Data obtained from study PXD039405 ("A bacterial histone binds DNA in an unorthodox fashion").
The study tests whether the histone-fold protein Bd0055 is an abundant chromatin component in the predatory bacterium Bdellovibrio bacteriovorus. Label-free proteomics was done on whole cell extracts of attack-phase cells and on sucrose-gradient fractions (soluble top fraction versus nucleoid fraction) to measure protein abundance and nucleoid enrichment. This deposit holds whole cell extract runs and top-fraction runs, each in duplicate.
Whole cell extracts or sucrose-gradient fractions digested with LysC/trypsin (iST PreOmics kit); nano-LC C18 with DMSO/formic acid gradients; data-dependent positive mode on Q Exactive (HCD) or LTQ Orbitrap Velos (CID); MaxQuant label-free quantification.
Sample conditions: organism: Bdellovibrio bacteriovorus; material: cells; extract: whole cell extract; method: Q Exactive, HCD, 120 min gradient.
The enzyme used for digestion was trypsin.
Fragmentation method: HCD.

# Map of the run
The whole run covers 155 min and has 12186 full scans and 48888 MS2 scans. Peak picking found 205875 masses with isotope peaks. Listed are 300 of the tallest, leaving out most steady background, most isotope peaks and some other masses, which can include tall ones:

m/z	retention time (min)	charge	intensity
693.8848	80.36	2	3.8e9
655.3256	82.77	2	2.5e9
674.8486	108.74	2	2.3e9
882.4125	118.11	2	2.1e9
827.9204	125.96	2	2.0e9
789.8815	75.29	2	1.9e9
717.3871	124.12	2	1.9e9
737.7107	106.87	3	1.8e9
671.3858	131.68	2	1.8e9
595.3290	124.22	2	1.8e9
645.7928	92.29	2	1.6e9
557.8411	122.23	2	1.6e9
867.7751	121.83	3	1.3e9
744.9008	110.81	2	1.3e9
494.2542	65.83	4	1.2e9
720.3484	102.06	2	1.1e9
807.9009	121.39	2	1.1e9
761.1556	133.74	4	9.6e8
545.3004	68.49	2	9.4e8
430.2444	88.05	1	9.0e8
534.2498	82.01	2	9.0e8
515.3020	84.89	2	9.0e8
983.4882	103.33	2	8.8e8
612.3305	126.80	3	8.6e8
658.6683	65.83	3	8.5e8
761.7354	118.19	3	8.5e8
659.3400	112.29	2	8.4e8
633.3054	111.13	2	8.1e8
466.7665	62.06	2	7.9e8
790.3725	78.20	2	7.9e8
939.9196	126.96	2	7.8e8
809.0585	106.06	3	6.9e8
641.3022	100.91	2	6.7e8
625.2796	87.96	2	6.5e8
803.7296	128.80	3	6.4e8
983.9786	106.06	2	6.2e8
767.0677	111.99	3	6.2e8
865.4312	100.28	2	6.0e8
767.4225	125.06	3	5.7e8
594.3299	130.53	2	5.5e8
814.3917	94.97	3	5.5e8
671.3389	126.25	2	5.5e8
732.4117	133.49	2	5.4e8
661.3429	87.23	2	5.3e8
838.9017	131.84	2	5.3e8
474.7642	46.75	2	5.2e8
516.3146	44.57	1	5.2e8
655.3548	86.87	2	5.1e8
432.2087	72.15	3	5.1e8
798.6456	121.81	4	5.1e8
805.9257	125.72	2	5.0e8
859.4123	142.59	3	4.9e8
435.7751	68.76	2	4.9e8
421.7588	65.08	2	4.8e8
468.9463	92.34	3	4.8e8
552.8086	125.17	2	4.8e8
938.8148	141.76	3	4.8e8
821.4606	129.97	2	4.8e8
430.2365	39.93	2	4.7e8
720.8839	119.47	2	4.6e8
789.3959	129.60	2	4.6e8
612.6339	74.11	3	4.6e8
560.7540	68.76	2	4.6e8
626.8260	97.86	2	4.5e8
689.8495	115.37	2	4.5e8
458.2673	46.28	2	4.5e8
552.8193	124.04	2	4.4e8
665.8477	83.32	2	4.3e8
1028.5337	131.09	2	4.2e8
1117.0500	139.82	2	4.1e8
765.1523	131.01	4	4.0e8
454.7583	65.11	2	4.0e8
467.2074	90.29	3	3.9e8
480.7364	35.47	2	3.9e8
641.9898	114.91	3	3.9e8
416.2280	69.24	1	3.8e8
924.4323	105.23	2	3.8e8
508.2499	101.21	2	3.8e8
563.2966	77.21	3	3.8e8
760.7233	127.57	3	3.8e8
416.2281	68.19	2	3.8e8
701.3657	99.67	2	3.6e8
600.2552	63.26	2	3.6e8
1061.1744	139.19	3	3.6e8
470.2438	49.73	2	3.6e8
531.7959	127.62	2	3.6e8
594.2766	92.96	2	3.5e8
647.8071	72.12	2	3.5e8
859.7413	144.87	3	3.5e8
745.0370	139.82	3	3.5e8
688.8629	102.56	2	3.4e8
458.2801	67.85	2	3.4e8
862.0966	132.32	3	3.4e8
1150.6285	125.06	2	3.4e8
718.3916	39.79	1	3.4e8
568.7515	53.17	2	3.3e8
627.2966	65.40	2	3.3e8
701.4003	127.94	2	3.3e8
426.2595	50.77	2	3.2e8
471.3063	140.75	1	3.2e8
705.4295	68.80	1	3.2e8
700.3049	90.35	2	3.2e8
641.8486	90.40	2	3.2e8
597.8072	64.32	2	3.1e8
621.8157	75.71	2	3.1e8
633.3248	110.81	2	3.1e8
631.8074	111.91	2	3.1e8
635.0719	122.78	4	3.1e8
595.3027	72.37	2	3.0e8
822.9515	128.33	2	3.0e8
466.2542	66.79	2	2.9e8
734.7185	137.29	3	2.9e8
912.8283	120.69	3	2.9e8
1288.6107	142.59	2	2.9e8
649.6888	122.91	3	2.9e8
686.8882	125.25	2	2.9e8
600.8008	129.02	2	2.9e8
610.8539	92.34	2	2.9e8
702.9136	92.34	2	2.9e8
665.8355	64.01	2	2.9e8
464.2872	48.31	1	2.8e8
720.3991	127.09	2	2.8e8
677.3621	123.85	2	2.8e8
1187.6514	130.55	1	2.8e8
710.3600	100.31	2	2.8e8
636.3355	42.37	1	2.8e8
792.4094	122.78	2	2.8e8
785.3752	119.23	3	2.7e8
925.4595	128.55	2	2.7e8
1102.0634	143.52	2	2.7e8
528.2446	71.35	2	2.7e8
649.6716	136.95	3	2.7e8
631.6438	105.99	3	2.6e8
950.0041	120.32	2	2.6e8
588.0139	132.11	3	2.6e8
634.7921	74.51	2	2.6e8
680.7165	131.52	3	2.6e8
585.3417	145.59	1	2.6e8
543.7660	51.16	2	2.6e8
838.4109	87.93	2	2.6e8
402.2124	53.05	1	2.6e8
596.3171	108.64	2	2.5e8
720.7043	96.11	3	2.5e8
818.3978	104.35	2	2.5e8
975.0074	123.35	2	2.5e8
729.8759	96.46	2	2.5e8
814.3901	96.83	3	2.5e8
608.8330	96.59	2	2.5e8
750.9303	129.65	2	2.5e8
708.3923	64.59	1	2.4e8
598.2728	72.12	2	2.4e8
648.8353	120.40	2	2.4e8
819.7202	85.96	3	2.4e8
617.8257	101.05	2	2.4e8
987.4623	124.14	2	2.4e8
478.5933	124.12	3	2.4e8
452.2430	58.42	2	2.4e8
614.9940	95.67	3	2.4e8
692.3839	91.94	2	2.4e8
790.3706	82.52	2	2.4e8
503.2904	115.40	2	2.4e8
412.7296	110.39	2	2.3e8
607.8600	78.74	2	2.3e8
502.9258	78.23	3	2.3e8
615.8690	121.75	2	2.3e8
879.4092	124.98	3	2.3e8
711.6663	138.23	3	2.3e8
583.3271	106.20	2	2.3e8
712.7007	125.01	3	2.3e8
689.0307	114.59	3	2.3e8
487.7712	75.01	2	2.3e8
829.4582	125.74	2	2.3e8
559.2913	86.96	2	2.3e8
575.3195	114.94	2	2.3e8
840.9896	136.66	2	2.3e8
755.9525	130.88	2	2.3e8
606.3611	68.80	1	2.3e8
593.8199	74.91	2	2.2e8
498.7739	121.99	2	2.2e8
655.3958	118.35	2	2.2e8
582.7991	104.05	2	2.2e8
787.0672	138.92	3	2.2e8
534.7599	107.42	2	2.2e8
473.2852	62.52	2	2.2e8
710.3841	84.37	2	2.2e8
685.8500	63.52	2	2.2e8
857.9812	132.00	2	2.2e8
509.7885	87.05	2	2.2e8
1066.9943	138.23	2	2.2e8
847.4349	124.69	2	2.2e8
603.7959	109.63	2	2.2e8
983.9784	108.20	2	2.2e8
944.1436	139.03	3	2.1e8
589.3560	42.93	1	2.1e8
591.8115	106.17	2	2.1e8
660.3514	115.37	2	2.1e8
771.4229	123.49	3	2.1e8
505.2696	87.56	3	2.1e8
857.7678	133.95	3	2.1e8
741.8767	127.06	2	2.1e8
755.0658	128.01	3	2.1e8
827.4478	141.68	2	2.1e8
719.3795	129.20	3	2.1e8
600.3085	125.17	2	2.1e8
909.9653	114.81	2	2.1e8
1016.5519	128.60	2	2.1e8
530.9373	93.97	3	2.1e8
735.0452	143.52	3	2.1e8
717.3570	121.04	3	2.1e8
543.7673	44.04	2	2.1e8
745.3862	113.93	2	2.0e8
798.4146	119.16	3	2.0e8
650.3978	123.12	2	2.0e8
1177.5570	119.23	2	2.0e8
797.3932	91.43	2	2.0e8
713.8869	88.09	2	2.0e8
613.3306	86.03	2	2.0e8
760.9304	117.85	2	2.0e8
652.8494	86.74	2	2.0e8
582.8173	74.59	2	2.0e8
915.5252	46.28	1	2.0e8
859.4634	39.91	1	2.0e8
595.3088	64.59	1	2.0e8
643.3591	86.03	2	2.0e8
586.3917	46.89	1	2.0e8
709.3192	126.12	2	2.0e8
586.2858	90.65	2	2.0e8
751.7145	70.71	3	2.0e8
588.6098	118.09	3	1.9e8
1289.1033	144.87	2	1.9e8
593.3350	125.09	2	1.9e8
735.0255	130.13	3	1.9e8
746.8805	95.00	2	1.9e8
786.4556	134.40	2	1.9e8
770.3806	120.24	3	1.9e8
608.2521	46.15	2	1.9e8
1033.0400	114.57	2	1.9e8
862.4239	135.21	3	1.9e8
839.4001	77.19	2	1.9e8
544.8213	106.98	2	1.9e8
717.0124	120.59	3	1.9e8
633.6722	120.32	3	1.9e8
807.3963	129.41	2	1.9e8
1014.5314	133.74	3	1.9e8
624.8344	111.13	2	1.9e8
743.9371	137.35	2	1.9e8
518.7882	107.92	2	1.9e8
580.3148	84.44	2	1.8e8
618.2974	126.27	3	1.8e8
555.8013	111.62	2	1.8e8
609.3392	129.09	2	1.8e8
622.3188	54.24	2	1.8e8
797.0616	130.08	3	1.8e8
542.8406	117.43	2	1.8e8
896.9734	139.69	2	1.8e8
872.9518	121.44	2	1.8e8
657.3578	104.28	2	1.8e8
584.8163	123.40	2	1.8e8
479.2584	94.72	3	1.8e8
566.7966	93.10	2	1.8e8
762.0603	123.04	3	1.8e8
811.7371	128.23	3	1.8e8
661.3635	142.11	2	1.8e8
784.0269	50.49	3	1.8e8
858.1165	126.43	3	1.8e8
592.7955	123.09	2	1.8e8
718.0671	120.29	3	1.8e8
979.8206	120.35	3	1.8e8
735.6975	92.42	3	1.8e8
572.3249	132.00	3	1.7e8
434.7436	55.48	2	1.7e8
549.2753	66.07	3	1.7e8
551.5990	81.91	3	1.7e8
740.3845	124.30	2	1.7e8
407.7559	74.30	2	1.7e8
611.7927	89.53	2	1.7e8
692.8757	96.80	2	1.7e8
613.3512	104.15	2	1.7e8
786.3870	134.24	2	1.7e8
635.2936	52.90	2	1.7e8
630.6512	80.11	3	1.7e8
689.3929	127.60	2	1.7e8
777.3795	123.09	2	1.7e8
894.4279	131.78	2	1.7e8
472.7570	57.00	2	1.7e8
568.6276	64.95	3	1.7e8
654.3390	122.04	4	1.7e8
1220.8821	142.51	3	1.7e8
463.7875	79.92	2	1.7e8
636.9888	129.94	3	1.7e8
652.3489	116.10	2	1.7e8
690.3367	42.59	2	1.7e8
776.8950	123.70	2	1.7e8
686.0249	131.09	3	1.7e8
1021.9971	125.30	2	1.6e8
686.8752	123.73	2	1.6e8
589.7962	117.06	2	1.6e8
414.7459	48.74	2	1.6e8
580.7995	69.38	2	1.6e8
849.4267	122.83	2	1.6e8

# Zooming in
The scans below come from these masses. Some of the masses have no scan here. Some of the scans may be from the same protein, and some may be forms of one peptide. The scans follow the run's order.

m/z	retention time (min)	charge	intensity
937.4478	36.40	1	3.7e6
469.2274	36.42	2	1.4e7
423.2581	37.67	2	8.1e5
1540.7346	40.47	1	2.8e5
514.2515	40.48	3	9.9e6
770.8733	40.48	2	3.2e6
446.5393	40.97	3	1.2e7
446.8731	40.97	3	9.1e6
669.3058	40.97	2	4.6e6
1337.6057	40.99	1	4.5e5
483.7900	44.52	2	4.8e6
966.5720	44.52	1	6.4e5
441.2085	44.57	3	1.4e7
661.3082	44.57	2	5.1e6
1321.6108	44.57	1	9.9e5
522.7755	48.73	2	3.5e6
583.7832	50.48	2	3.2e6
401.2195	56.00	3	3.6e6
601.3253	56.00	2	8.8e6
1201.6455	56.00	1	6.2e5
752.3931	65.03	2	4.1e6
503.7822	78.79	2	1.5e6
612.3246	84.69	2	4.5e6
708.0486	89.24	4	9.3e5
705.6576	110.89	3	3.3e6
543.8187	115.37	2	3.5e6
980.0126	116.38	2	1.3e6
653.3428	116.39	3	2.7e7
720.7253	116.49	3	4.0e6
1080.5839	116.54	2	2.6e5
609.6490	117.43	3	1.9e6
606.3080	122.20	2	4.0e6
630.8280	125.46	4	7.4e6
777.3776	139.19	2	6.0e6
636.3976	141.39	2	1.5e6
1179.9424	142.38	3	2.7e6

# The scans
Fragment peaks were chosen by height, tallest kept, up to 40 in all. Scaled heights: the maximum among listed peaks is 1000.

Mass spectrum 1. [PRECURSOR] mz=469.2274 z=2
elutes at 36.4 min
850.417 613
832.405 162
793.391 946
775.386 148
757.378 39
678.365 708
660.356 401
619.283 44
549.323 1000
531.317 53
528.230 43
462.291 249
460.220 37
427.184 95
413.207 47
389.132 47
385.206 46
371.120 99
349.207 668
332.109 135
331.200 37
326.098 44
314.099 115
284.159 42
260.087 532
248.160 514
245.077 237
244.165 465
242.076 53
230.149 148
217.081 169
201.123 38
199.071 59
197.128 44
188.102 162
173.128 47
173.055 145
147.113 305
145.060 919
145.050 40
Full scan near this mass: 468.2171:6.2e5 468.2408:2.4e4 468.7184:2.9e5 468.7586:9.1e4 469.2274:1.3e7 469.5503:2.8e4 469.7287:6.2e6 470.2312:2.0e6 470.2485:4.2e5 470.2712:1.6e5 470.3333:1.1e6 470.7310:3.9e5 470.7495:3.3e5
Proposed peptide: SGDESLTTK
Match probability: 99%
Source protein: Putative molybdopterin oxidoreductase (Bd1612, Q6MML5)
Labelled peaks:
ion	m/z
y(1)	147.113
y(2)	248.160
y(3)	349.207
y(4)	462.291
y(5)	549.323
y(6)	678.365
y(7)	793.391
y(8)	850.417
b(2)	145.060
b(3)	260.087
b(4)	389.132
y(2)-H2O	230.149
y(3)-H2O	331.200
y(5)-H2O	531.317
y(6)-H2O	660.356
y(7)-H2O	775.386
y(8)-H2O	832.405
b(3)-H2O	242.076
b(4)-H2O	371.120
p-H2O^2	460.220
int(GD)	173.055
int(SL-CO)	173.128
int(ES-H2O)	199.071
int(SL)	201.123
int(ES)	217.081
int(DE)	245.077
int(DES-H2O)	314.099
int(DES)	332.109

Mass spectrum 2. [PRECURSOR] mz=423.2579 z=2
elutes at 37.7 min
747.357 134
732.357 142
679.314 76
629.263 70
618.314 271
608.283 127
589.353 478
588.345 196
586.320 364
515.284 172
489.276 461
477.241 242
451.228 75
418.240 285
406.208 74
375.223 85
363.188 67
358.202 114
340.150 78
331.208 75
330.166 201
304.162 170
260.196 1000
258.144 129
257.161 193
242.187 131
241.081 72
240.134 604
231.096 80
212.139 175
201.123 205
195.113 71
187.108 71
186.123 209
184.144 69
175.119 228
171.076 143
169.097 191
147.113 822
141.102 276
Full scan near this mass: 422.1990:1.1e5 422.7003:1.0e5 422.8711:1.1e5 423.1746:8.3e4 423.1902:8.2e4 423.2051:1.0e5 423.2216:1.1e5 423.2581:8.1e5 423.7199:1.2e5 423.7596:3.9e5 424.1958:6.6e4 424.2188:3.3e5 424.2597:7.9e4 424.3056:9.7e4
Proposed peptide: AGKTLDLK
Match probability: 80%
Source protein: Lysophospholipase (B9G79_11680, A0A1Z3N9N9), if the peptide is right
Labelled peaks:
ion	m/z
y(1)	147.113
y(2)	260.196
y(3)	375.223
y(5)	589.353
b(3)	257.161
b(6)	586.320
y(2)-H2O	242.187
b(3)-NH3	240.134
int(GK)	186.123
int(TLD)	330.166

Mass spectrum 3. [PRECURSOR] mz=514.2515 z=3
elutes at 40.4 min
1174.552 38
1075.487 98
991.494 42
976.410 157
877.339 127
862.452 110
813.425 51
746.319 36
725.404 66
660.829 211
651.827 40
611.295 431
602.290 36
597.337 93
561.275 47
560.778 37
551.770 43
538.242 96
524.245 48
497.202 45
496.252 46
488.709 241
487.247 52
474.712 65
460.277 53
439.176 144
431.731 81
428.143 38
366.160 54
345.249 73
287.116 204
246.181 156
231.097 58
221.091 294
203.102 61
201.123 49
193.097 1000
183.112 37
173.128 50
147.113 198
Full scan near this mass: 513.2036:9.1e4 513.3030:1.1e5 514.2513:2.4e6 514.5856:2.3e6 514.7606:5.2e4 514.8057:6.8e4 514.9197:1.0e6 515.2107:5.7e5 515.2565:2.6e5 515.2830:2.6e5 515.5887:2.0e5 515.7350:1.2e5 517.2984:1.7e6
Proposed peptide: GYVTEEHQHDVVK
Match probability: 99%
Source protein: Putative molybdopterin oxidoreductase (Bd1612, Q6MML5)
Labelled peaks:
ion	m/z
y(1)	147.113
y(2)	246.181
y(3)	345.249
y(3)^2	173.128
y(4)	460.277
y(5)	597.337
y(7)	862.452
y(7)^2	431.731
y(8)	991.494
y(8)^2	496.252
y(9)^2	560.778
y(10)^2	611.295
y(11)^2	660.829
b(2)	221.091
y(8)-H2O^2	487.247
y(9)-H2O^2	551.770
y(10)-H2O^2	602.290
y(11)-H2O^2	651.827
a(2)	193.097
int(VT-H2O)	183.112
int(VT)	201.123
int(TE-CO)	203.102
int(TE)	231.097
int(TEEH)	497.202
y(9)^2 iso1	561.275

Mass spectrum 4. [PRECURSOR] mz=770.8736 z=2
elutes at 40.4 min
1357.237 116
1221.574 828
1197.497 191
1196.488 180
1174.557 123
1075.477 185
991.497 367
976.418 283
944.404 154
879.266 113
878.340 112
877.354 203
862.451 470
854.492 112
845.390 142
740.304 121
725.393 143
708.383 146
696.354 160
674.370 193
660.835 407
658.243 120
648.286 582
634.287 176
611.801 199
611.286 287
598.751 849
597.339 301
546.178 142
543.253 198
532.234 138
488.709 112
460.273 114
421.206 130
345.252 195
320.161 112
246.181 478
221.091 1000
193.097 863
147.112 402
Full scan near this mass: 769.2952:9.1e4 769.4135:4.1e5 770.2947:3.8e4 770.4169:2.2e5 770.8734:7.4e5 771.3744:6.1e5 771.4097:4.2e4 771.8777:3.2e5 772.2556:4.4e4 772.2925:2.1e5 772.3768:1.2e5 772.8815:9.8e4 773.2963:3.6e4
The same neutral mass as scan 3, at another charge and at about the same time. Recurring here: that scan's y(2), y(3), y(4), y(5), y(7), y(8), y(10)^2 and y(11)^2.
Proposed peptide: GYVTEEHQHDVVK
Match probability: 99%
Source protein: Putative molybdopterin oxidoreductase (Bd1612, Q6MML5)
Labelled peaks:
ion	m/z
y(1)	147.112
y(2)	246.181
y(3)	345.252
y(4)	460.273
y(5)	597.339
y(6)	725.393
y(7)	862.451
y(8)	991.497
y(10)	1221.574
y(10)^2	611.286
y(11)^2	660.835
b(2)	221.091
b(3)	320.161
b(4)	421.206
b(8)	944.404
b(10)	1196.488
b(10)^2	598.751
b(11)^2	648.286
b(5)-H2O	532.234
a(2)	193.097
b(10) iso1	1197.497

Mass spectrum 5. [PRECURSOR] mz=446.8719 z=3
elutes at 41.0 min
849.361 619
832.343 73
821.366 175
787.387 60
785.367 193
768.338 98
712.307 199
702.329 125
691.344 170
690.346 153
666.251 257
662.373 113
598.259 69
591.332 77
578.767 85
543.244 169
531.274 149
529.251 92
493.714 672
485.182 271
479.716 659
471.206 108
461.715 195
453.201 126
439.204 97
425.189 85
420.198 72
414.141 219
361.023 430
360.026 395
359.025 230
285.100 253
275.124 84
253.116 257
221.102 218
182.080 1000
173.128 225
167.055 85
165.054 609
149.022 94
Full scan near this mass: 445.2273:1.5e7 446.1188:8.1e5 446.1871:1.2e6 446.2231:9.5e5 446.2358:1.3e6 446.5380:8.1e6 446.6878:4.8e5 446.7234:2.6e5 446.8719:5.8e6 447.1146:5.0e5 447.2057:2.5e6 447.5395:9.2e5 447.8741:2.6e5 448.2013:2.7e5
Proposed peptide: M(+15.99)HEALNHHVAY isolated at M+1
Match probability: 90%
Source protein: Putative molybdopterin oxidoreductase (Bd1612, Q6MML5)
Labelled peaks:
ion	m/z
y(1)	182.080
y(2)	253.116
b(2)	285.100
b(3)	414.141
b(4)	485.182
b(5)	598.259
b(6)	712.307
b(7)	849.361
b(7)^2	425.189
b(8)^2	493.714
b(9)^2	543.244
b(10)^2	578.767
b(2)-CH4SO	221.102
b(7)-CH4SO	785.367
b(7)-NH3	832.343
a(7)	821.366
int(HH)	275.124

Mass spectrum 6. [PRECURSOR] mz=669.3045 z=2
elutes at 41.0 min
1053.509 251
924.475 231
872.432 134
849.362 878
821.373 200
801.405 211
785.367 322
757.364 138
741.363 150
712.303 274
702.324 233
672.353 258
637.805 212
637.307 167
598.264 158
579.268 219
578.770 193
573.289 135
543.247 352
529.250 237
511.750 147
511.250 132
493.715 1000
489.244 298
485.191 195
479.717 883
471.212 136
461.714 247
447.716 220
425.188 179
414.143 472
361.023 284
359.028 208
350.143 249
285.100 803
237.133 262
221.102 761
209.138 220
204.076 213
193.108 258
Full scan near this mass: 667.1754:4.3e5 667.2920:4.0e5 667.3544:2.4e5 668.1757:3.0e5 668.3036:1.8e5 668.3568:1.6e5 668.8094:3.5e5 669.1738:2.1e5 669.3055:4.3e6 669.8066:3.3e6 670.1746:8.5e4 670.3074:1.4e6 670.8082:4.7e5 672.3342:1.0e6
Proposed peptide: M(+15.99)HEALNHHVAY
Match probability: 99%
Source protein: Putative molybdopterin oxidoreductase (Bd1612, Q6MML5)
Labelled peaks:
ion	m/z
y(4)	489.244
y(8)	924.475
y(9)	1053.509
b(2)	285.100
b(3)	414.143
b(4)	485.191
b(5)	598.264
b(6)	712.303
b(7)	849.362
b(7)^2	425.188
b(8)^2	493.715
b(9)^2	543.247
b(10)^2	578.770
b(2)-CH4SO	221.102
b(3)-CH4SO	350.143
b(7)-CH4SO	785.367
a(7)	821.373
p-CH4SO^2	637.307
int(HV-CO)	209.138
int(HV)	237.133
b(10)^2 iso1	579.268
p-CH4SO^2 iso1	637.805

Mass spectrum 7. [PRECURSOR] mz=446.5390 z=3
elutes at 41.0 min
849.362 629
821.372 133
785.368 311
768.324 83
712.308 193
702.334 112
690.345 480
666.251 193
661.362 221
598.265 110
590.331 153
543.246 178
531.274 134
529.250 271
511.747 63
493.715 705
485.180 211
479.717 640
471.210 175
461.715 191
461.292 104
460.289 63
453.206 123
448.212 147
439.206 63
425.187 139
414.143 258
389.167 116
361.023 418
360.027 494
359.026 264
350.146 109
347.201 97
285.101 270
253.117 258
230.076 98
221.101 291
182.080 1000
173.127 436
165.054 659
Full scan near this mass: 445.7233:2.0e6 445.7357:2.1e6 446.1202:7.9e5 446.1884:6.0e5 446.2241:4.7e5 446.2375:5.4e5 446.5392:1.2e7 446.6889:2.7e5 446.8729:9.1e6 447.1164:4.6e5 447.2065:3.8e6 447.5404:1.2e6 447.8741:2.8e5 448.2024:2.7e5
Same neutral mass as scan 6, in a different charge state and at about the same time. Recurring here: that scan's b(3), b(4), b(5), b(6), b(7), b(7)^2, b(8)^2 and b(9)^2.
Proposed peptide: M(+15.99)HEALNHHVAY
Match probability: 99%
Source protein: Putative molybdopterin oxidoreductase (Bd1612, Q6MML5)
Labelled peaks:
ion	m/z
y(1)	182.080
y(2)	253.117
b(2)	285.101
b(3)	414.143
b(4)	485.180
b(5)	598.265
b(6)	712.308
b(7)	849.362
b(7)^2	425.187
b(8)^2	493.715
b(9)^2	543.246
b(2)-CH4SO	221.101
b(3)-CH4SO	350.146
b(7)-CH4SO	785.368
a(7)	821.372
int(NHH)	389.167

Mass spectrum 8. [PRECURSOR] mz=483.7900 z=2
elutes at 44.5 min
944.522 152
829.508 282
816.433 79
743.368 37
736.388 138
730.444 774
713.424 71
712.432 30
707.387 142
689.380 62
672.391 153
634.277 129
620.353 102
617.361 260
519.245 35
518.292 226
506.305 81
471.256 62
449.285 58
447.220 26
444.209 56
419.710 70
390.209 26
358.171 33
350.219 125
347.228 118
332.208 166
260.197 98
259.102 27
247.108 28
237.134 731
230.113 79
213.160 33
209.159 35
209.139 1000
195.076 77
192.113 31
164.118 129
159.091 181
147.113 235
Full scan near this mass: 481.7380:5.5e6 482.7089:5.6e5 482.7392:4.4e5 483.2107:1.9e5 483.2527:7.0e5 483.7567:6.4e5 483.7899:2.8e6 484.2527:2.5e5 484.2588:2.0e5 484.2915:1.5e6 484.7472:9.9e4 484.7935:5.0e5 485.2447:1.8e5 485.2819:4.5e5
Proposed peptide: HVIVGNSLK
Match probability: 99%
Source protein: Putative molybdopterin oxidoreductase (Bd1612, Q6MML5)
Labelled peaks:
ion	m/z
y(1)	147.113
y(2)	260.197
y(3)	347.228
y(5)	518.292
y(6)	617.361
y(7)	730.444
y(8)	829.508
b(2)	237.134
b(3)	350.219
b(4)	449.285
b(5)	506.305
b(6)	620.353
b(7)	707.387
y(7)-H2O	712.432
y(7)-NH3	713.424
b(3)-H2O	332.208
b(7)-H2O	689.380
a(2)	209.139
int(VI)	213.160
int(GNS)	259.102
int(VGNS)	358.171

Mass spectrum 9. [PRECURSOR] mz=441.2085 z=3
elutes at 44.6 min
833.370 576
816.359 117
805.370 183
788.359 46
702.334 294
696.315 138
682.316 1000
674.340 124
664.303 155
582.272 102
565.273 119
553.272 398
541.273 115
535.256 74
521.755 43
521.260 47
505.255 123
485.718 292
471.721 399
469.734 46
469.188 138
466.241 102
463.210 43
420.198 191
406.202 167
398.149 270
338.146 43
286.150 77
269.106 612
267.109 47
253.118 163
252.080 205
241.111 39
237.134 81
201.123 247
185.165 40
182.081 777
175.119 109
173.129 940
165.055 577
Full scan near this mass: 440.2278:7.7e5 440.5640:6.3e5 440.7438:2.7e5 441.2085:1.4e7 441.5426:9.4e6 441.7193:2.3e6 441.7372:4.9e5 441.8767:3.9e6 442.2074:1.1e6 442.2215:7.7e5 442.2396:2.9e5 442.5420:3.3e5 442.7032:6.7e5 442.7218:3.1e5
Compared with scan 6, this peptide measures about 15.99 Da lighter. Moved by the same mass: that scan's b(2) to 269.106, b(3) to 398.149, b(4) to 469.188, b(5) to 582.272, b(6) to 696.315.
Proposed peptide: MHEALNHHVAY
Match probability: 99%
Source protein: Putative molybdopterin oxidoreductase (Bd1612, Q6MML5)
Labelled peaks:
ion	m/z
y(1)	182.081
y(2)	253.118
b(2)	269.106
b(3)	398.149
b(4)	469.188
b(5)	582.272
b(6)	696.315
b(7)	833.370
b(8)^2	485.718
b(9)^2	535.256
b(7)-NH3	816.359
a(2)	241.111
int(HEA)	338.146

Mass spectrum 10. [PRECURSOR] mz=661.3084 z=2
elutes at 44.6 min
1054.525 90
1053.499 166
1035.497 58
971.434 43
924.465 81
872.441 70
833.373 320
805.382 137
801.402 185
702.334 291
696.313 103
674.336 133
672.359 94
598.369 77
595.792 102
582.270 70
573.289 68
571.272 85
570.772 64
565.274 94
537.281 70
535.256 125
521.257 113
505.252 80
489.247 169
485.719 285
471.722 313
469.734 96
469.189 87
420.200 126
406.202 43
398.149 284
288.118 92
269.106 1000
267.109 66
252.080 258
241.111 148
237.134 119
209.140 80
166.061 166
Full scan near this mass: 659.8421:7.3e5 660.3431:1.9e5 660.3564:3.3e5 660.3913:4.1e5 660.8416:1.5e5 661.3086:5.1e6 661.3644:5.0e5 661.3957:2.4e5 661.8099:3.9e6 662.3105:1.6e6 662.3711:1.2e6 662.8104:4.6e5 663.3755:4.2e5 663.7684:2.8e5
Same neutral mass as scan 9, in a different charge state and at about the same time. The peaks in common include scan 9's b(2), b(3), b(4), b(5), b(6), b(7), b(8)^2 and b(9)^2.
Proposed peptide: MHEALNHHVAY
Match probability: 99%
Source protein: Putative molybdopterin oxidoreductase (Bd1612, Q6MML5)
Labelled peaks:
ion	m/z
y(4)	489.247
y(8)	924.465
y(10)^2	595.792
b(2)	269.106
b(3)	398.149
b(4)	469.189
b(5)	582.270
b(6)	696.313
b(7)	833.373
b(8)^2	485.719
b(9)^2	535.256
b(10)^2	570.772
y(9)-H2O	1035.497
a(2)	241.111
a(7)	805.382
int(HV-CO)	209.140
int(HV)	237.134
int(HE)	267.109
b(10)^2 iso1	571.272

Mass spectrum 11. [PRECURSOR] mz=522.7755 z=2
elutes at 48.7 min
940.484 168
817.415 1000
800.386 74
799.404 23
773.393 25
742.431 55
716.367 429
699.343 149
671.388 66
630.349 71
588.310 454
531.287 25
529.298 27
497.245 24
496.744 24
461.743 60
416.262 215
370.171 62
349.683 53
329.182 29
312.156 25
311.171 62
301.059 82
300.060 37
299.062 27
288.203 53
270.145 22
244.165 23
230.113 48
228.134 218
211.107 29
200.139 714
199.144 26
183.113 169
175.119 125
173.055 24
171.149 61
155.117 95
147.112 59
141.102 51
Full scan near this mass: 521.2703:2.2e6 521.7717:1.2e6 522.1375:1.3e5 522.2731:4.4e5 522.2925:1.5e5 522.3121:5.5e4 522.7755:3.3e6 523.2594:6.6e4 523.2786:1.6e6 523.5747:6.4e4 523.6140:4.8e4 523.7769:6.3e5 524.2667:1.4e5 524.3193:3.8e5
Proposed peptide: NLTQGDQIR
Match probability: 99%
Source protein: Outer membrane beta-barrel domain-containing protein (Bd3275, Q6MI93)
Labelled peaks:
ion	m/z
y(1)	175.119
y(2)	288.203
y(3)	416.262
y(4)	531.287
y(5)	588.310
y(6)	716.367
y(7)	817.415
b(2)	228.134
b(3)	329.182
y(6)-NH3	699.343
y(6)-H2O^2	349.683
y(7)-H2O	799.404
y(7)-NH3	800.386
b(2)-NH3	211.107
b(3)-H2O	311.171
b(3)-NH3	312.156
a(2)	200.139
int(GD)	173.055
int(TQ)	230.113

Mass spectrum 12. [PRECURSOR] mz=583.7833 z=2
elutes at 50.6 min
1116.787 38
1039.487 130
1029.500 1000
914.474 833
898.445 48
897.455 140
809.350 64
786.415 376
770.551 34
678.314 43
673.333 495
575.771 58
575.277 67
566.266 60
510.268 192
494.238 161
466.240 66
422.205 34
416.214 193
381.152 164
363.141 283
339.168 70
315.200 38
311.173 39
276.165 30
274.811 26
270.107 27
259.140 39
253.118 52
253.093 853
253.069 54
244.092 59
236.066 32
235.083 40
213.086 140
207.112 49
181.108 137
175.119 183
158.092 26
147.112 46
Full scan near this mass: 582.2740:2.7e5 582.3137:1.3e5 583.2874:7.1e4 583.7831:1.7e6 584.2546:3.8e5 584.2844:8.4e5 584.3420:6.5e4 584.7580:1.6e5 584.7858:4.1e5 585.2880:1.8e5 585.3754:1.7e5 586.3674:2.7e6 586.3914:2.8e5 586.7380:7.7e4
Proposed peptide: HDQIYAYTR
Match probability: 99%
Source protein: Alpha-amylase (malA, Q6MKU9)
Labelled peaks:
ion	m/z
y(1)	175.119
y(2)	276.165
y(4)	510.268
y(5)	673.333
y(6)	786.415
y(7)	914.474
y(8)	1029.500
b(2)	253.093
b(3)	381.152
b(4)	494.238
y(1)-NH3	158.092
y(2)-NH3	259.140
y(3)-NH3	422.205
y(7)-NH3	897.455
b(2)-H2O	235.083
b(3)-H2O	363.141
a(4)	466.240
int(DQ)	244.092

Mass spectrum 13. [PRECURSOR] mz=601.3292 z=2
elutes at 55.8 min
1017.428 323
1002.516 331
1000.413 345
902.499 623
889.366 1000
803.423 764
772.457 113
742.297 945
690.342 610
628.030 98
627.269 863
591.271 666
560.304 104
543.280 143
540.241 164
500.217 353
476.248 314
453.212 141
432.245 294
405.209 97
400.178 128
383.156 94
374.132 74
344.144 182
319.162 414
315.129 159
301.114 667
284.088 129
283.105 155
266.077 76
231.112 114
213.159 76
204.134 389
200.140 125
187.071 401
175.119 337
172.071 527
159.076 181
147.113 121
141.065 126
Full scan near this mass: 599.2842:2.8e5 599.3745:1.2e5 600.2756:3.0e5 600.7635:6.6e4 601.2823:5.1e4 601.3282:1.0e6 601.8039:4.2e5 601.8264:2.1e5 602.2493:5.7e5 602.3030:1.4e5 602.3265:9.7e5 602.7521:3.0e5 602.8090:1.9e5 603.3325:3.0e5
Proposed peptide: AKDDLVQIDGK
Match probability: 90%
Source protein: Translation initiation factor IF-1 (infA, Q6MPA6)
Labelled peaks:
ion	m/z
y(1)	147.113
y(2)	204.134
y(3)	319.162
y(4)	432.245
y(5)	560.304
y(7)	772.457
y(9)	1002.516
b(2)	200.140
b(5)	543.280
Probably co-isolated: NGEVLVDASGNK, charge 2, m/z 601.80; its peaks: b(2) 172.071, b(3) 301.114, y(4) 405.209, y(5) 476.248, y(6) 591.271, y(7) 690.342, y(8) 803.423, y(9) 902.499

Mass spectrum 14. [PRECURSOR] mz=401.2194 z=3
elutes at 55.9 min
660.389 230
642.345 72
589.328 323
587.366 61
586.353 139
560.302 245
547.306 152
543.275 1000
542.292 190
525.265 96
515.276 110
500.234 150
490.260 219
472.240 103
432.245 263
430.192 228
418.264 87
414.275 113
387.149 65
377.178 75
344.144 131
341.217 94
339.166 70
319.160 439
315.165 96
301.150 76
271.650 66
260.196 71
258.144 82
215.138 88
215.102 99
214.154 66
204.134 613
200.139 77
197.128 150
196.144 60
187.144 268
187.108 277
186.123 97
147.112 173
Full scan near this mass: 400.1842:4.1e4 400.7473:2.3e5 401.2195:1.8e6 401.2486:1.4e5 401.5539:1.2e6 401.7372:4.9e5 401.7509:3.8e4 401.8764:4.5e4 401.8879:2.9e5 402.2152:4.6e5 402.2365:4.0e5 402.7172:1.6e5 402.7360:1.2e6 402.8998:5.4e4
Same neutral mass as scan 13, in a different charge state and at about the same time. Shared peaks include that scan's b(2), b(5), y(1), y(2), y(3), y(4) and y(5).
Proposed peptide: AKDDLVQIDGK
Match probability: 99%
Source protein: Translation initiation factor IF-1 (infA, Q6MPA6)
Labelled peaks:
ion	m/z
y(1)	147.112
y(2)	204.134
y(3)	319.160
y(4)	432.245
y(5)	560.302
b(2)	200.139
b(3)	315.165
b(4)	430.192
b(5)	543.275
b(6)	642.345
y(2)-H2O	186.123
y(2)-NH3	187.108
y(3)-H2O	301.150
y(5)-H2O	542.292
y(5)-H2O^2	271.650
b(5)-H2O	525.265
int(LVQ)	341.217
int(DDL)	344.144
int(KDDL)	472.240

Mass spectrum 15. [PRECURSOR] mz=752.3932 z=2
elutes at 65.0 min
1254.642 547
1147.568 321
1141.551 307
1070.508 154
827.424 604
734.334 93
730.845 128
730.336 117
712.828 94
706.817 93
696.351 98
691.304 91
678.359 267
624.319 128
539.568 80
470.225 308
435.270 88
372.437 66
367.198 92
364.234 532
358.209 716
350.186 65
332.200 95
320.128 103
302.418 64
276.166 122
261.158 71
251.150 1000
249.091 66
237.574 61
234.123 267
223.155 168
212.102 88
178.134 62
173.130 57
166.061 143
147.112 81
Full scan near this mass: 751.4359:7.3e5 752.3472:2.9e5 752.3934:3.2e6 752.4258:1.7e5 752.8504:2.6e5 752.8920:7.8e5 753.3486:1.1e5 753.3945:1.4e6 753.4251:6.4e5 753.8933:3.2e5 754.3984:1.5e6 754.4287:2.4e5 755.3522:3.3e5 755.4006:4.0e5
Proposed peptide: no peptide assigned

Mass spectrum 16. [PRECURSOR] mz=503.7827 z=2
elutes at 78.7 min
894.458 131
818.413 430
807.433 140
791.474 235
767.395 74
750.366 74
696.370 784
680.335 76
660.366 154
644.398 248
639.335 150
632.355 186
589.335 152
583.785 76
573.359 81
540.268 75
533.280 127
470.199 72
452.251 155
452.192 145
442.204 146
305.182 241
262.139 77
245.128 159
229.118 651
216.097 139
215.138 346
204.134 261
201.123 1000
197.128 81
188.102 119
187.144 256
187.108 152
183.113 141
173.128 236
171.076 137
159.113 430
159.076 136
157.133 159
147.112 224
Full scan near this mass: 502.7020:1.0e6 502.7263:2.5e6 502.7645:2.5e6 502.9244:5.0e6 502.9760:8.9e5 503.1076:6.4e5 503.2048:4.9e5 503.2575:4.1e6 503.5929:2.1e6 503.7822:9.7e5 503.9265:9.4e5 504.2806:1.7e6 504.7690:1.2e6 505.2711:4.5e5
Proposed peptide: NTFAVEVVK
Match probability: 90%
Source protein: FMN oxidoreductase (Bd2664, Q6MJV4)
Labelled peaks:
ion	m/z
y(1)	147.112
y(5)	573.359
y(6)	644.398
y(7)	791.474
b(2)	216.097
b(5)	533.280
a(2)	188.102

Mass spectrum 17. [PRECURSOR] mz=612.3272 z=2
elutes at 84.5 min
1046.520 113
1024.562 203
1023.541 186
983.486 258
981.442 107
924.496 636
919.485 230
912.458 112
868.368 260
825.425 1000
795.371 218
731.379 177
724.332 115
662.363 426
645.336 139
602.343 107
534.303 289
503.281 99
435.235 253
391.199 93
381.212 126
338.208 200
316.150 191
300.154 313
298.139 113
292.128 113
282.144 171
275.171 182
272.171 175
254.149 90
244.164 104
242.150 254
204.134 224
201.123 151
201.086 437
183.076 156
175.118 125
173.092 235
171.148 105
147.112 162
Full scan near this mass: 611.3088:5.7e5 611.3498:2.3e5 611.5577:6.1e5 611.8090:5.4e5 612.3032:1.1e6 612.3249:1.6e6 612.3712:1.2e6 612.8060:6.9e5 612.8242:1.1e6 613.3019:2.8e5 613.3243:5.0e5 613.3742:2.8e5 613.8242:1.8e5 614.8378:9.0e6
Proposed peptide: EAVVYQVYPR
Match probability: 99%
Source protein: Alpha-amylase (malA, Q6MKU9)
Labelled peaks:
ion	m/z
y(1)	175.118
y(2)	272.171
y(3)	435.235
y(4)	534.303
y(5)	662.363
y(6)	825.425
y(7)	924.496
b(2)	201.086
b(3)	300.154
y(5)-NH3	645.336
b(2)-H2O	183.076
b(3)-H2O	282.144
b(4)-H2O	381.212
a(2)	173.092
int(YQ)	292.128
int(VYQ)	391.199

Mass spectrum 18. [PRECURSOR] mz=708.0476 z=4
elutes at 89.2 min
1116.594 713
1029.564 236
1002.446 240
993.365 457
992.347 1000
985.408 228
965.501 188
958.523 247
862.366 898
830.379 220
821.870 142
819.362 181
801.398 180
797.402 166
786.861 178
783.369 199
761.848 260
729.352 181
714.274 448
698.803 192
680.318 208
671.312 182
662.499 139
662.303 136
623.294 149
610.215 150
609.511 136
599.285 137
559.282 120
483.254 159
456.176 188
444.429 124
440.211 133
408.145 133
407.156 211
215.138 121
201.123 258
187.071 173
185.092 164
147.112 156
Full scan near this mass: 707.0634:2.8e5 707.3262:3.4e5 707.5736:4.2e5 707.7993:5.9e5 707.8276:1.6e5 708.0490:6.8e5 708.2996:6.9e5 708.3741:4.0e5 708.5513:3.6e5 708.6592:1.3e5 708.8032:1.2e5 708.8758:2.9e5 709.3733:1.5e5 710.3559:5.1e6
Proposed peptide: SPQDDN(+0.98)GYDISDYQDIHHEFGTM(+15.99)K
Match probability: 35%
Competing matches: SPQDDNGYDISDYQDIHHEFGTM(+15.99)K isolated at M+1, 25%
Either deamidation, or the instrument picked a heavier isotope.
Source protein: Alpha-amylase (malA, Q6MKU9), if the peptide is right
Labelled peaks, assuming the first:
ion	m/z
y(1)	147.112
y(5)	599.285
y(8)	1002.446
y(14)^2	862.366
b(2)	185.092
y(8)-NH3	985.408
int(DYQ)	407.156

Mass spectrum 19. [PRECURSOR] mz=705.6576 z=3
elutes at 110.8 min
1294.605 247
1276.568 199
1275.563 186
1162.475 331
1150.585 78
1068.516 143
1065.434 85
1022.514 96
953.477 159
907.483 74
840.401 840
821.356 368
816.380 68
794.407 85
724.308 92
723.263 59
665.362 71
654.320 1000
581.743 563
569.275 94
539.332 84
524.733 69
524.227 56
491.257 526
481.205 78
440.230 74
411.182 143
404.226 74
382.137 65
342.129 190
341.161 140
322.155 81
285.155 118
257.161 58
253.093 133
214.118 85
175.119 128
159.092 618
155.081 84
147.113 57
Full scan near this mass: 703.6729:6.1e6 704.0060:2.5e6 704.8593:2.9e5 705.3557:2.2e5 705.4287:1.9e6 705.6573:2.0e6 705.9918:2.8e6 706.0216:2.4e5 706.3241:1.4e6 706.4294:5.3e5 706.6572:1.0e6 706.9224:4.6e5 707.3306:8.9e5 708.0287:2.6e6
Proposed peptide: none found

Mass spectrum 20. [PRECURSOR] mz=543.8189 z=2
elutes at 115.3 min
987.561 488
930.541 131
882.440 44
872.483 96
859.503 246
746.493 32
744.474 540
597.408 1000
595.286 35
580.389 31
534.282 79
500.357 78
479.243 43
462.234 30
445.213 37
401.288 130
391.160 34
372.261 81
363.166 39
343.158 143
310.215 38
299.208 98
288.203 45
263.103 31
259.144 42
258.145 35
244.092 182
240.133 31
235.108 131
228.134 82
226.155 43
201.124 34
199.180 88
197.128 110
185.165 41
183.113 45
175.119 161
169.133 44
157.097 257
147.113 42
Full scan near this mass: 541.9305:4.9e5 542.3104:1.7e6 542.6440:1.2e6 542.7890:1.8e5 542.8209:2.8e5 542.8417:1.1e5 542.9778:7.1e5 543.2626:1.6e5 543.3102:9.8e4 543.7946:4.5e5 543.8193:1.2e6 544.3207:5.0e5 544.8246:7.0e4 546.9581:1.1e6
Proposed peptide: VGADFPVILR
Match probability: 99%
Source protein: FMN oxidoreductase (Bd2664, Q6MJV4)
Labelled peaks:
ion	m/z
y(1)	175.119
y(2)	288.203
y(3)	401.288
y(4)	500.357
y(5)	597.408
y(5)^2	299.208
y(6)	744.474
y(7)	859.503
y(8)	930.541
y(9)	987.561
b(2)	157.097
b(3)	228.134
b(4)	343.158
int(PV-CO)	169.133
int(PV)	197.128
int(DF-CO)	235.108
int(GAD)	244.092
int(DF)	263.103
int(PVI)	310.215
int(GADF)	391.160

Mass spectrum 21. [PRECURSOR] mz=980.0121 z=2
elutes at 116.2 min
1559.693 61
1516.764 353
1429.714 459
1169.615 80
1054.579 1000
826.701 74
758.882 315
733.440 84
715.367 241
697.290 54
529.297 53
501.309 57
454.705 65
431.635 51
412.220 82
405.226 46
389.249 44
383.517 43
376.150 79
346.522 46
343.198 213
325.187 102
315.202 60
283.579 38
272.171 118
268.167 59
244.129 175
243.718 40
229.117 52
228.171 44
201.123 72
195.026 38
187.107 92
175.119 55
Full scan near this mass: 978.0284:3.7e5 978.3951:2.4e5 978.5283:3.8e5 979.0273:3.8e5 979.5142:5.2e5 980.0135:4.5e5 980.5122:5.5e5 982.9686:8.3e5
Proposed peptide: VSVGVSPYDPSHGLIQFR isolated at M+1
Match probability: 90%
Source protein: Translation initiation factor IF-1 (infA, Q6MPA6)
Labelled peaks:
ion	m/z
y(1)	175.119
y(6)	733.440
y(9)	1054.579
y(10)	1169.615
y(12)	1429.714
y(12)^2	715.367
y(13)	1516.764
y(13)^2	758.882
b(2)	187.107
b(4)	343.198
b(6)	529.297
b(3)-H2O	268.167
b(4)-H2O	325.187
a(4)	315.202
int(SVG)	244.129
int(PYD)	376.150

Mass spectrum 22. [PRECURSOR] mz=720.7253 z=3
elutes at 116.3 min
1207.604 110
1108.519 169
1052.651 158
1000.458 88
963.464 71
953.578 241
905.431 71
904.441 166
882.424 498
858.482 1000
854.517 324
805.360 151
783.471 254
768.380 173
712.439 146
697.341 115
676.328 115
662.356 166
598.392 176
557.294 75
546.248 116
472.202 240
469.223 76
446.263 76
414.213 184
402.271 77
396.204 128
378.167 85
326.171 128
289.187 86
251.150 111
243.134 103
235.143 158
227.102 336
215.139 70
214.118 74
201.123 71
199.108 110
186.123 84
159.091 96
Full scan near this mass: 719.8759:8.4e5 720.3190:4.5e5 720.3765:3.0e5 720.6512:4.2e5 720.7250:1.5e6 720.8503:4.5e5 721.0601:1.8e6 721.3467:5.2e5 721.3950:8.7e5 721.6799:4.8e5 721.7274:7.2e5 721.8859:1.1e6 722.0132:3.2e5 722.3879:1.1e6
Proposed peptide: HLYPWANPEVVAANPVIAAK
Match probability: 99%
Source protein: Putative molybdopterin oxidoreductase (Bd1612, Q6MML5)
Labelled peaks:
ion	m/z
y(3)	289.187
y(4)	402.271
y(6)	598.392
y(7)	712.439
y(8)	783.471
y(9)	854.517
y(10)	953.578
y(11)	1052.651
b(2)	251.150
b(3)	414.213
b(5)	697.341
b(6)	768.380
b(7)	882.424
b(9)	1108.519
y(2)-NH3	201.123
b(3)-H2O	396.204
b(9)-NH3^2	546.248
int(PE-CO)	199.108
int(PE)	227.102
int(PEV)	326.171
int(PWAN)	469.223
imm(W)	159.091

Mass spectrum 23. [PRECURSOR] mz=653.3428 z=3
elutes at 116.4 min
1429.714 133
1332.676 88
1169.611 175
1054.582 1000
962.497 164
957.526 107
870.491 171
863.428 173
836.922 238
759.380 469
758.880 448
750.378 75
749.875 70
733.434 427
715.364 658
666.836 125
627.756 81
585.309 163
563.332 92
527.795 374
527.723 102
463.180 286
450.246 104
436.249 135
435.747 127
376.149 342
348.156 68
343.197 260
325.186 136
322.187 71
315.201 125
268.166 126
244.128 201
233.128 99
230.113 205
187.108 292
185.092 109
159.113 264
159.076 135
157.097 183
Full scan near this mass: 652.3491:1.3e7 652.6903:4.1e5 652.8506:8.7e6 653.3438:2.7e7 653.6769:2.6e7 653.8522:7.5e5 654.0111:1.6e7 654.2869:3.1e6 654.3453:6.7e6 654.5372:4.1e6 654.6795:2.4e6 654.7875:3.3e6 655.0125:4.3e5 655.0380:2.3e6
Proposed peptide: VSVGVSPYDPSHGLIQFR
Match probability: 99%
Source protein: Translation initiation factor IF-1 (infA, Q6MPA6)
Labelled peaks:
ion	m/z
y(2)	322.187
y(3)	450.246
y(4)	563.332
y(6)	733.434
y(7)	870.491
y(7)^2	435.747
y(8)	957.526
y(9)	1054.582
y(9)^2	527.795
y(10)	1169.611
y(10)^2	585.309
y(11)	1332.676
y(11)^2	666.836
y(12)	1429.714
y(12)^2	715.364
y(13)^2	758.880
y(15)^2	836.922
b(2)	187.108
b(4)	343.197
y(13)-H2O^2	749.875
y(13)-NH3^2	750.378
b(3)-H2O	268.166
b(4)-H2O	325.186
a(2)	159.113
a(4)	315.201
int(VG)	157.097
int(SP)	185.092
int(SVG)	244.128
int(SPY)	348.156
int(PYD)	376.149
int(SPYD)	463.180
y(7)^2 iso1	436.249
y(13)^2 iso1	759.380

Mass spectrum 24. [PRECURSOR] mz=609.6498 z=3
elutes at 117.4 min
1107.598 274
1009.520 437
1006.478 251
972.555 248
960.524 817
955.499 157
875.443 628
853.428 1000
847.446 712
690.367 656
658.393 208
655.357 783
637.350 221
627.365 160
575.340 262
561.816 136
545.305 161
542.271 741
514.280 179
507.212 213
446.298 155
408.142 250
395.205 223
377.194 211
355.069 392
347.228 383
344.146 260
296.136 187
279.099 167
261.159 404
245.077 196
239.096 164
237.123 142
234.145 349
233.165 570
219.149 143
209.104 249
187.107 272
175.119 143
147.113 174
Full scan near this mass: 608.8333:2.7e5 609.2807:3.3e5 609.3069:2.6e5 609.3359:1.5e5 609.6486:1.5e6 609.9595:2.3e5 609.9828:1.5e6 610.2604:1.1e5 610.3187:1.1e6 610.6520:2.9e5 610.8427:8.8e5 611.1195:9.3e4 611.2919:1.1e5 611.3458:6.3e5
Proposed peptide: AHSVFIYGVYDEVLSK
Match probability: 99%
Source protein: Alpha-amylase (malA, Q6MKU9)
Labelled peaks:
ion	m/z
y(1)	147.113
y(2)	234.145
y(3)	347.228
y(4)	446.298
y(5)	575.340
y(6)	690.367
y(7)	853.428
y(9)	1009.520
b(2)	209.104
b(3)	296.136
b(4)	395.205
b(5)	542.271
b(6)	655.357
b(8)	875.443
b(4)-H2O	377.194
b(6)-H2O	637.350
a(5)	514.280
a(6)	627.365
a(8)	847.446
int(SV)	187.107
int(FI-CO)	233.165
int(DE)	245.077
int(FI)	261.159
int(YD)	279.099
int(DEV)	344.146
int(YDE)	408.142
int(VYDE)	507.212

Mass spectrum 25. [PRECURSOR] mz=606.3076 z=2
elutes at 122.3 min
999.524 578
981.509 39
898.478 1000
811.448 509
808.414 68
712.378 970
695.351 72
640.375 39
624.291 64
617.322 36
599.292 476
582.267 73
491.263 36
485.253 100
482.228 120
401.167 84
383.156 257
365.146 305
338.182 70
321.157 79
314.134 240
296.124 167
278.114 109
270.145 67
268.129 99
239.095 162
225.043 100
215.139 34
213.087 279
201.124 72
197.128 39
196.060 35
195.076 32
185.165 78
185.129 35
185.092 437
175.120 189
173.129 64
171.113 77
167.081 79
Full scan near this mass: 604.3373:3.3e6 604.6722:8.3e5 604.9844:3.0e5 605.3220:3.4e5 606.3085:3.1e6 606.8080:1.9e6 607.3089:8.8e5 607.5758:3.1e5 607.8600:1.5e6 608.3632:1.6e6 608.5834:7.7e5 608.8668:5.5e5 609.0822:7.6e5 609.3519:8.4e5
Proposed peptide: DPTSVLNFYR
Match probability: 99%
Source protein: Alpha-amylase (malA, Q6MKU9)
Labelled peaks:
ion	m/z
y(1)	175.120
y(2)	338.182
y(3)	485.253
y(4)	599.292
y(5)	712.378
y(6)	811.448
y(7)	898.478
y(8)	999.524
b(2)	213.087
b(3)	314.134
b(4)	401.167
y(2)-NH3	321.157
y(4)-NH3	582.267
y(5)-NH3	695.351
y(8)-H2O	981.509
y(8)-H2O^2	491.263
b(2)-H2O	195.076
b(3)-H2O	296.124
b(4)-H2O	383.156
b(5)-H2O	482.228
a(2)	185.092

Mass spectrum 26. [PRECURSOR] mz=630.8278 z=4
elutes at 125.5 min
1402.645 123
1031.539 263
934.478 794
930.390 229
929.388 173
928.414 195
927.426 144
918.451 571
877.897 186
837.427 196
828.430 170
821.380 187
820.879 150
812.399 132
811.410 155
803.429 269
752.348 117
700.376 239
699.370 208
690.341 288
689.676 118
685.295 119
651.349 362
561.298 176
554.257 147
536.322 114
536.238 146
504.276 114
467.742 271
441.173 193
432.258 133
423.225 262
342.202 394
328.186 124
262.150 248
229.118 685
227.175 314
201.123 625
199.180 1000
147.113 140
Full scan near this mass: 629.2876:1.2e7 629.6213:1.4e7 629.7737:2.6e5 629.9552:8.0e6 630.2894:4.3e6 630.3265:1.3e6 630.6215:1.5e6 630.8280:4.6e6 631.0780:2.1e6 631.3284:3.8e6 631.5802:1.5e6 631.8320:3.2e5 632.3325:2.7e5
Proposed peptide: LIIDLVVNHTSDEHPWFIESR
Match probability: 99%
Source protein: Alpha-amylase (malA, Q6MKU9)
Labelled peaks:
ion	m/z
y(2)	262.150
y(4)	504.276
y(5)	651.349
y(6)	837.427
y(7)	934.478
y(7)^2	467.742
y(11)	1402.645
y(12)^2	752.348
y(13)^2	820.879
y(14)^2	877.897
y(15)^2	927.426
b(2)	227.175
a(2)	199.180
int(DLV)	328.186
int(IID)	342.202
y(13)^2 iso1	821.380
Probably co-isolated: TDHSIMQDMQYIFEK, charge 3, m/z 629.29; its peaks: y(1) 147.113, y(3) 423.225, b(4) 441.173, b(5) 554.257, b(6) 685.295, y(5) 699.370

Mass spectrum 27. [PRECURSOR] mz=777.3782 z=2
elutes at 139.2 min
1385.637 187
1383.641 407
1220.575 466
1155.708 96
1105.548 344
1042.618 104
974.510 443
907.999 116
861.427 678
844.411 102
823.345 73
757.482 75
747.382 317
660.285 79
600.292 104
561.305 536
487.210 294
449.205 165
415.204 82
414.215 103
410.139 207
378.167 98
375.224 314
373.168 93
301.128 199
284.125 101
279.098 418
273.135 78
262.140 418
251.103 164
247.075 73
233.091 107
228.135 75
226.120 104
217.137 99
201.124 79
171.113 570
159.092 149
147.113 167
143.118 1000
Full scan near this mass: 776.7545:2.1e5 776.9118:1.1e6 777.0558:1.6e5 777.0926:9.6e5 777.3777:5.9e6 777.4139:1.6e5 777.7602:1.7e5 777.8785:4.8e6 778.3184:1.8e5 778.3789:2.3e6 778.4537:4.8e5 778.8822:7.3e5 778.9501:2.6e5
Proposed peptide: AVYDMINWWLDK
Match probability: 99%
Source protein: Alpha-amylase (malA, Q6MKU9)
Labelled peaks:
ion	m/z
y(1)	147.113
y(2)	262.140
y(3)	375.224
y(4)	561.305
y(5)	747.382
y(6)	861.427
y(7)	974.510
y(8)	1105.548
y(9)	1220.575
y(10)	1383.641
b(2)	171.113
b(4)	449.205
a(2)	143.118
int(IN)	228.135
int(DM)	247.075
int(YD-CO)	251.103
int(NW-CO)	273.135
int(YD)	279.098
int(NW)	301.128
int(WW)	373.168
int(VYD)	378.167
int(YDM)	410.139
int(INW)	414.215
int(NWW)	487.210
int(INWW)	600.292
imm(W)	159.092

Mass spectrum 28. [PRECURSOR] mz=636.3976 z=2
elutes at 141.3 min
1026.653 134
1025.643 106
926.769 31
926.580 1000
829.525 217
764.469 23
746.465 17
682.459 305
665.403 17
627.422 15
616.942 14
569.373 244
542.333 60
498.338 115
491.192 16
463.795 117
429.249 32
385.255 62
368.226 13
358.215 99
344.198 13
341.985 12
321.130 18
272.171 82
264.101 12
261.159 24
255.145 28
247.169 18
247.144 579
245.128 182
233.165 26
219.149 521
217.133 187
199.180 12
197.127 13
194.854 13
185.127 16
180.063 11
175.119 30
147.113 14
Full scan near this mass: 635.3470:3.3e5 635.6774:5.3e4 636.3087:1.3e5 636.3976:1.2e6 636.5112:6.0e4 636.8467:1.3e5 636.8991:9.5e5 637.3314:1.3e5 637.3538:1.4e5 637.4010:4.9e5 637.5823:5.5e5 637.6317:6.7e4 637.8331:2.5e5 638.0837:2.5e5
Proposed peptide: FVVPFLALLPR
Match probability: 99%
Source protein: Putative molybdopterin oxidoreductase (Bd1612, Q6MML5)
Labelled peaks:
ion	m/z
y(1)	175.119
y(2)	272.171
y(3)	385.255
y(4)	498.338
y(5)	569.373
y(6)	682.459
y(7)	829.525
y(8)	926.580
y(8)^2	463.795
y(9)	1025.643
b(2)	247.144
y(2)-NH3	255.145
y(3)-NH3	368.226
a(2)	219.149
int(LA)	185.127
int(VP)	197.127
int(PF-CO)	217.133
int(FL-CO)	233.165
int(PF)	245.128
int(FL)	261.159
int(VPF)	344.198
int(PFL)	358.215
int(PFLA)	429.249
int(PFLAL)	542.333
y(9) iso1	1026.653

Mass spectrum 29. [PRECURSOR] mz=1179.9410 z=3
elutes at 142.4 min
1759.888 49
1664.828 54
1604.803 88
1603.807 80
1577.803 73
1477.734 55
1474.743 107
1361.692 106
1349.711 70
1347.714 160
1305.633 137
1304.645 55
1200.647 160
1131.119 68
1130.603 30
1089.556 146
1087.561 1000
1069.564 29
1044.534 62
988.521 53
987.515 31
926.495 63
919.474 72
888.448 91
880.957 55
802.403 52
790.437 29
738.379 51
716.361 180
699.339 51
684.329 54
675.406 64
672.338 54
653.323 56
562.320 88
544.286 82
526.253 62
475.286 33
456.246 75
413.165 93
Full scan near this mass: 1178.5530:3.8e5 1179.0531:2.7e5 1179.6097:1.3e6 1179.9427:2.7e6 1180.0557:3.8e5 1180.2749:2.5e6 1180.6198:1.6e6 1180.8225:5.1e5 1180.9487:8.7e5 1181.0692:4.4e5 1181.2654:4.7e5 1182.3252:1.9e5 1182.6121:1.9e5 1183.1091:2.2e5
Proposed peptide: ILDNPYPLGGYTGIEVGLSTEFIPAEDLSALGSK isolated at M+1
Match probability: 99%
Source protein: Outer membrane beta-barrel domain-containing protein (Bd3275, Q6MI93)
Labelled peaks:
ion	m/z
y(5)	475.286
y(6)	562.320
y(7)	675.406
y(8)	790.437
y(9)	919.474
y(11)	1087.561
y(11)^2	544.286
y(12)	1200.647
y(13)	1347.714
y(15)	1577.803
y(16)	1664.828
b(4)	456.246
b(6)	716.361
b(8)	926.495
b(12)	1304.645
b(14)	1474.743
b(15)	1603.807
b(17)	1759.888
y(11)-H2O	1069.564
y(17)-NH3^2	880.957
b(6)-NH3	699.339
int(PAED)	413.165
int(PAEDL)	526.253
b(15) iso1	1604.803

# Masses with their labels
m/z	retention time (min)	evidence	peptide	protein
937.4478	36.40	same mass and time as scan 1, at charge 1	SGDESLTTK	Putative molybdopterin oxidoreductase (Q6MML5)
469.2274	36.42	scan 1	SGDESLTTK	Putative molybdopterin oxidoreductase (Q6MML5)
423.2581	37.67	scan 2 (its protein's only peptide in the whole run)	AGKTLDLK (uncertain)	Lysophospholipase (A0A1Z3N9N9), if the peptide is right (rests on one peptide)
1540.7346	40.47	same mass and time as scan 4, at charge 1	GYVTEEHQHDVVK	Putative molybdopterin oxidoreductase (Q6MML5)
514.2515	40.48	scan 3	GYVTEEHQHDVVK	Putative molybdopterin oxidoreductase (Q6MML5)
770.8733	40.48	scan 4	GYVTEEHQHDVVK	Putative molybdopterin oxidoreductase (Q6MML5)
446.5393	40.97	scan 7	M(+15.99)HEALNHHVAY	Putative molybdopterin oxidoreductase (Q6MML5)
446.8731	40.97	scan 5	M(+15.99)HEALNHHVAY isolated at M+1	Putative molybdopterin oxidoreductase (Q6MML5)
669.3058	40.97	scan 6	M(+15.99)HEALNHHVAY	Putative molybdopterin oxidoreductase (Q6MML5)
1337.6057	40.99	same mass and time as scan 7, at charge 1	M(+15.99)HEALNHHVAY	Putative molybdopterin oxidoreductase (Q6MML5)
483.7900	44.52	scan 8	HVIVGNSLK	Putative molybdopterin oxidoreductase (Q6MML5)
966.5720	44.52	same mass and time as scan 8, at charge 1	HVIVGNSLK	Putative molybdopterin oxidoreductase (Q6MML5)
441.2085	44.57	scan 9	MHEALNHHVAY	Putative molybdopterin oxidoreductase (Q6MML5)
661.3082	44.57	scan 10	MHEALNHHVAY	Putative molybdopterin oxidoreductase (Q6MML5)
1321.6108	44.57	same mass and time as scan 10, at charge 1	MHEALNHHVAY	Putative molybdopterin oxidoreductase (Q6MML5)
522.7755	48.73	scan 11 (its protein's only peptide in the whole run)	NLTQGDQIR	Outer membrane beta-barrel domain-containing protein (Q6MI93) (rests on one peptide)
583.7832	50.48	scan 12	HDQIYAYTR	malA
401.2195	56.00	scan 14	AKDDLVQIDGK	infA
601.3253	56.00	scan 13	AKDDLVQIDGK	infA
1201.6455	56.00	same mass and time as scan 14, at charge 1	AKDDLVQIDGK	infA
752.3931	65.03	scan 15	unknown	-
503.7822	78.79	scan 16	NTFAVEVVK	FMN oxidoreductase (Q6MJV4)
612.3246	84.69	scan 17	EAVVYQVYPR	malA
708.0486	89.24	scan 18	SPQDDN(+0.98)GYDISDYQDIHHEFGTM(+15.99)K (only a guess)	malA, if the peptide is right
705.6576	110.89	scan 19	unknown	-
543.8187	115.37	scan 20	VGADFPVILR	FMN oxidoreductase (Q6MJV4)
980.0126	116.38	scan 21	VSVGVSPYDPSHGLIQFR isolated at M+1	infA
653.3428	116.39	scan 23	VSVGVSPYDPSHGLIQFR	infA
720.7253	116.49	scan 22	HLYPWANPEVVAANPVIAAK	Putative molybdopterin oxidoreductase (Q6MML5)
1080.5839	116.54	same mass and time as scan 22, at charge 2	HLYPWANPEVVAANPVIAAK	Putative molybdopterin oxidoreductase (Q6MML5)
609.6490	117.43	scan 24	AHSVFIYGVYDEVLSK	malA
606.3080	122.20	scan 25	DPTSVLNFYR	malA
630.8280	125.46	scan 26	LIIDLVVNHTSDEHPWFIESR	malA
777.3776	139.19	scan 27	AVYDMINWWLDK	malA
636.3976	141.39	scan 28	FVVPFLALLPR	Putative molybdopterin oxidoreductase (Q6MML5)
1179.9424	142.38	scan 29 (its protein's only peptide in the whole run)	ILDNPYPLGGYTGIEVGLSTEFIPAEDLSALGSK isolated at M+1	Outer membrane beta-barrel domain-containing protein (Q6MI93) (rests on one peptide)

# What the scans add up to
- Scans 1, 3, 4, 5, 6, 7, 8, 9, 10, 22 and 28: 6 peptides of Putative molybdopterin oxidoreductase (Bd1612, Q6MML5). These scans cover residues 110-129, 154-162, 166-174, 241-253, 305-315 and 390-400 of its 400 residues.
- Scans 11 and 29: 2 peptides of Outer membrane beta-barrel domain-containing protein (Bd3275, Q6MI93). These scans cover residues 31-39 and 52-85 of its 247 residues.
- Scans 12, 17, 24, 25, 26 and 27: 6 peptides of Alpha-amylase (malA, Q6MKU9). These scans cover residues 11-20, 98-118, 183-194, 455-464 and 472-496 of its 557 residues. Scan 18 may belong here too.
- Scans 13, 14, 21 and 23: 2 peptides of Translation initiation factor IF-1 (infA, Q6MPA6). These scans cover residues 2-12 and 53-70 of its 72 residues.
- Scans 16 and 20: 2 peptides of FMN oxidoreductase (Bd2664, Q6MJV4). These scans cover residues 189-197 and 203-212 of its 356 residues.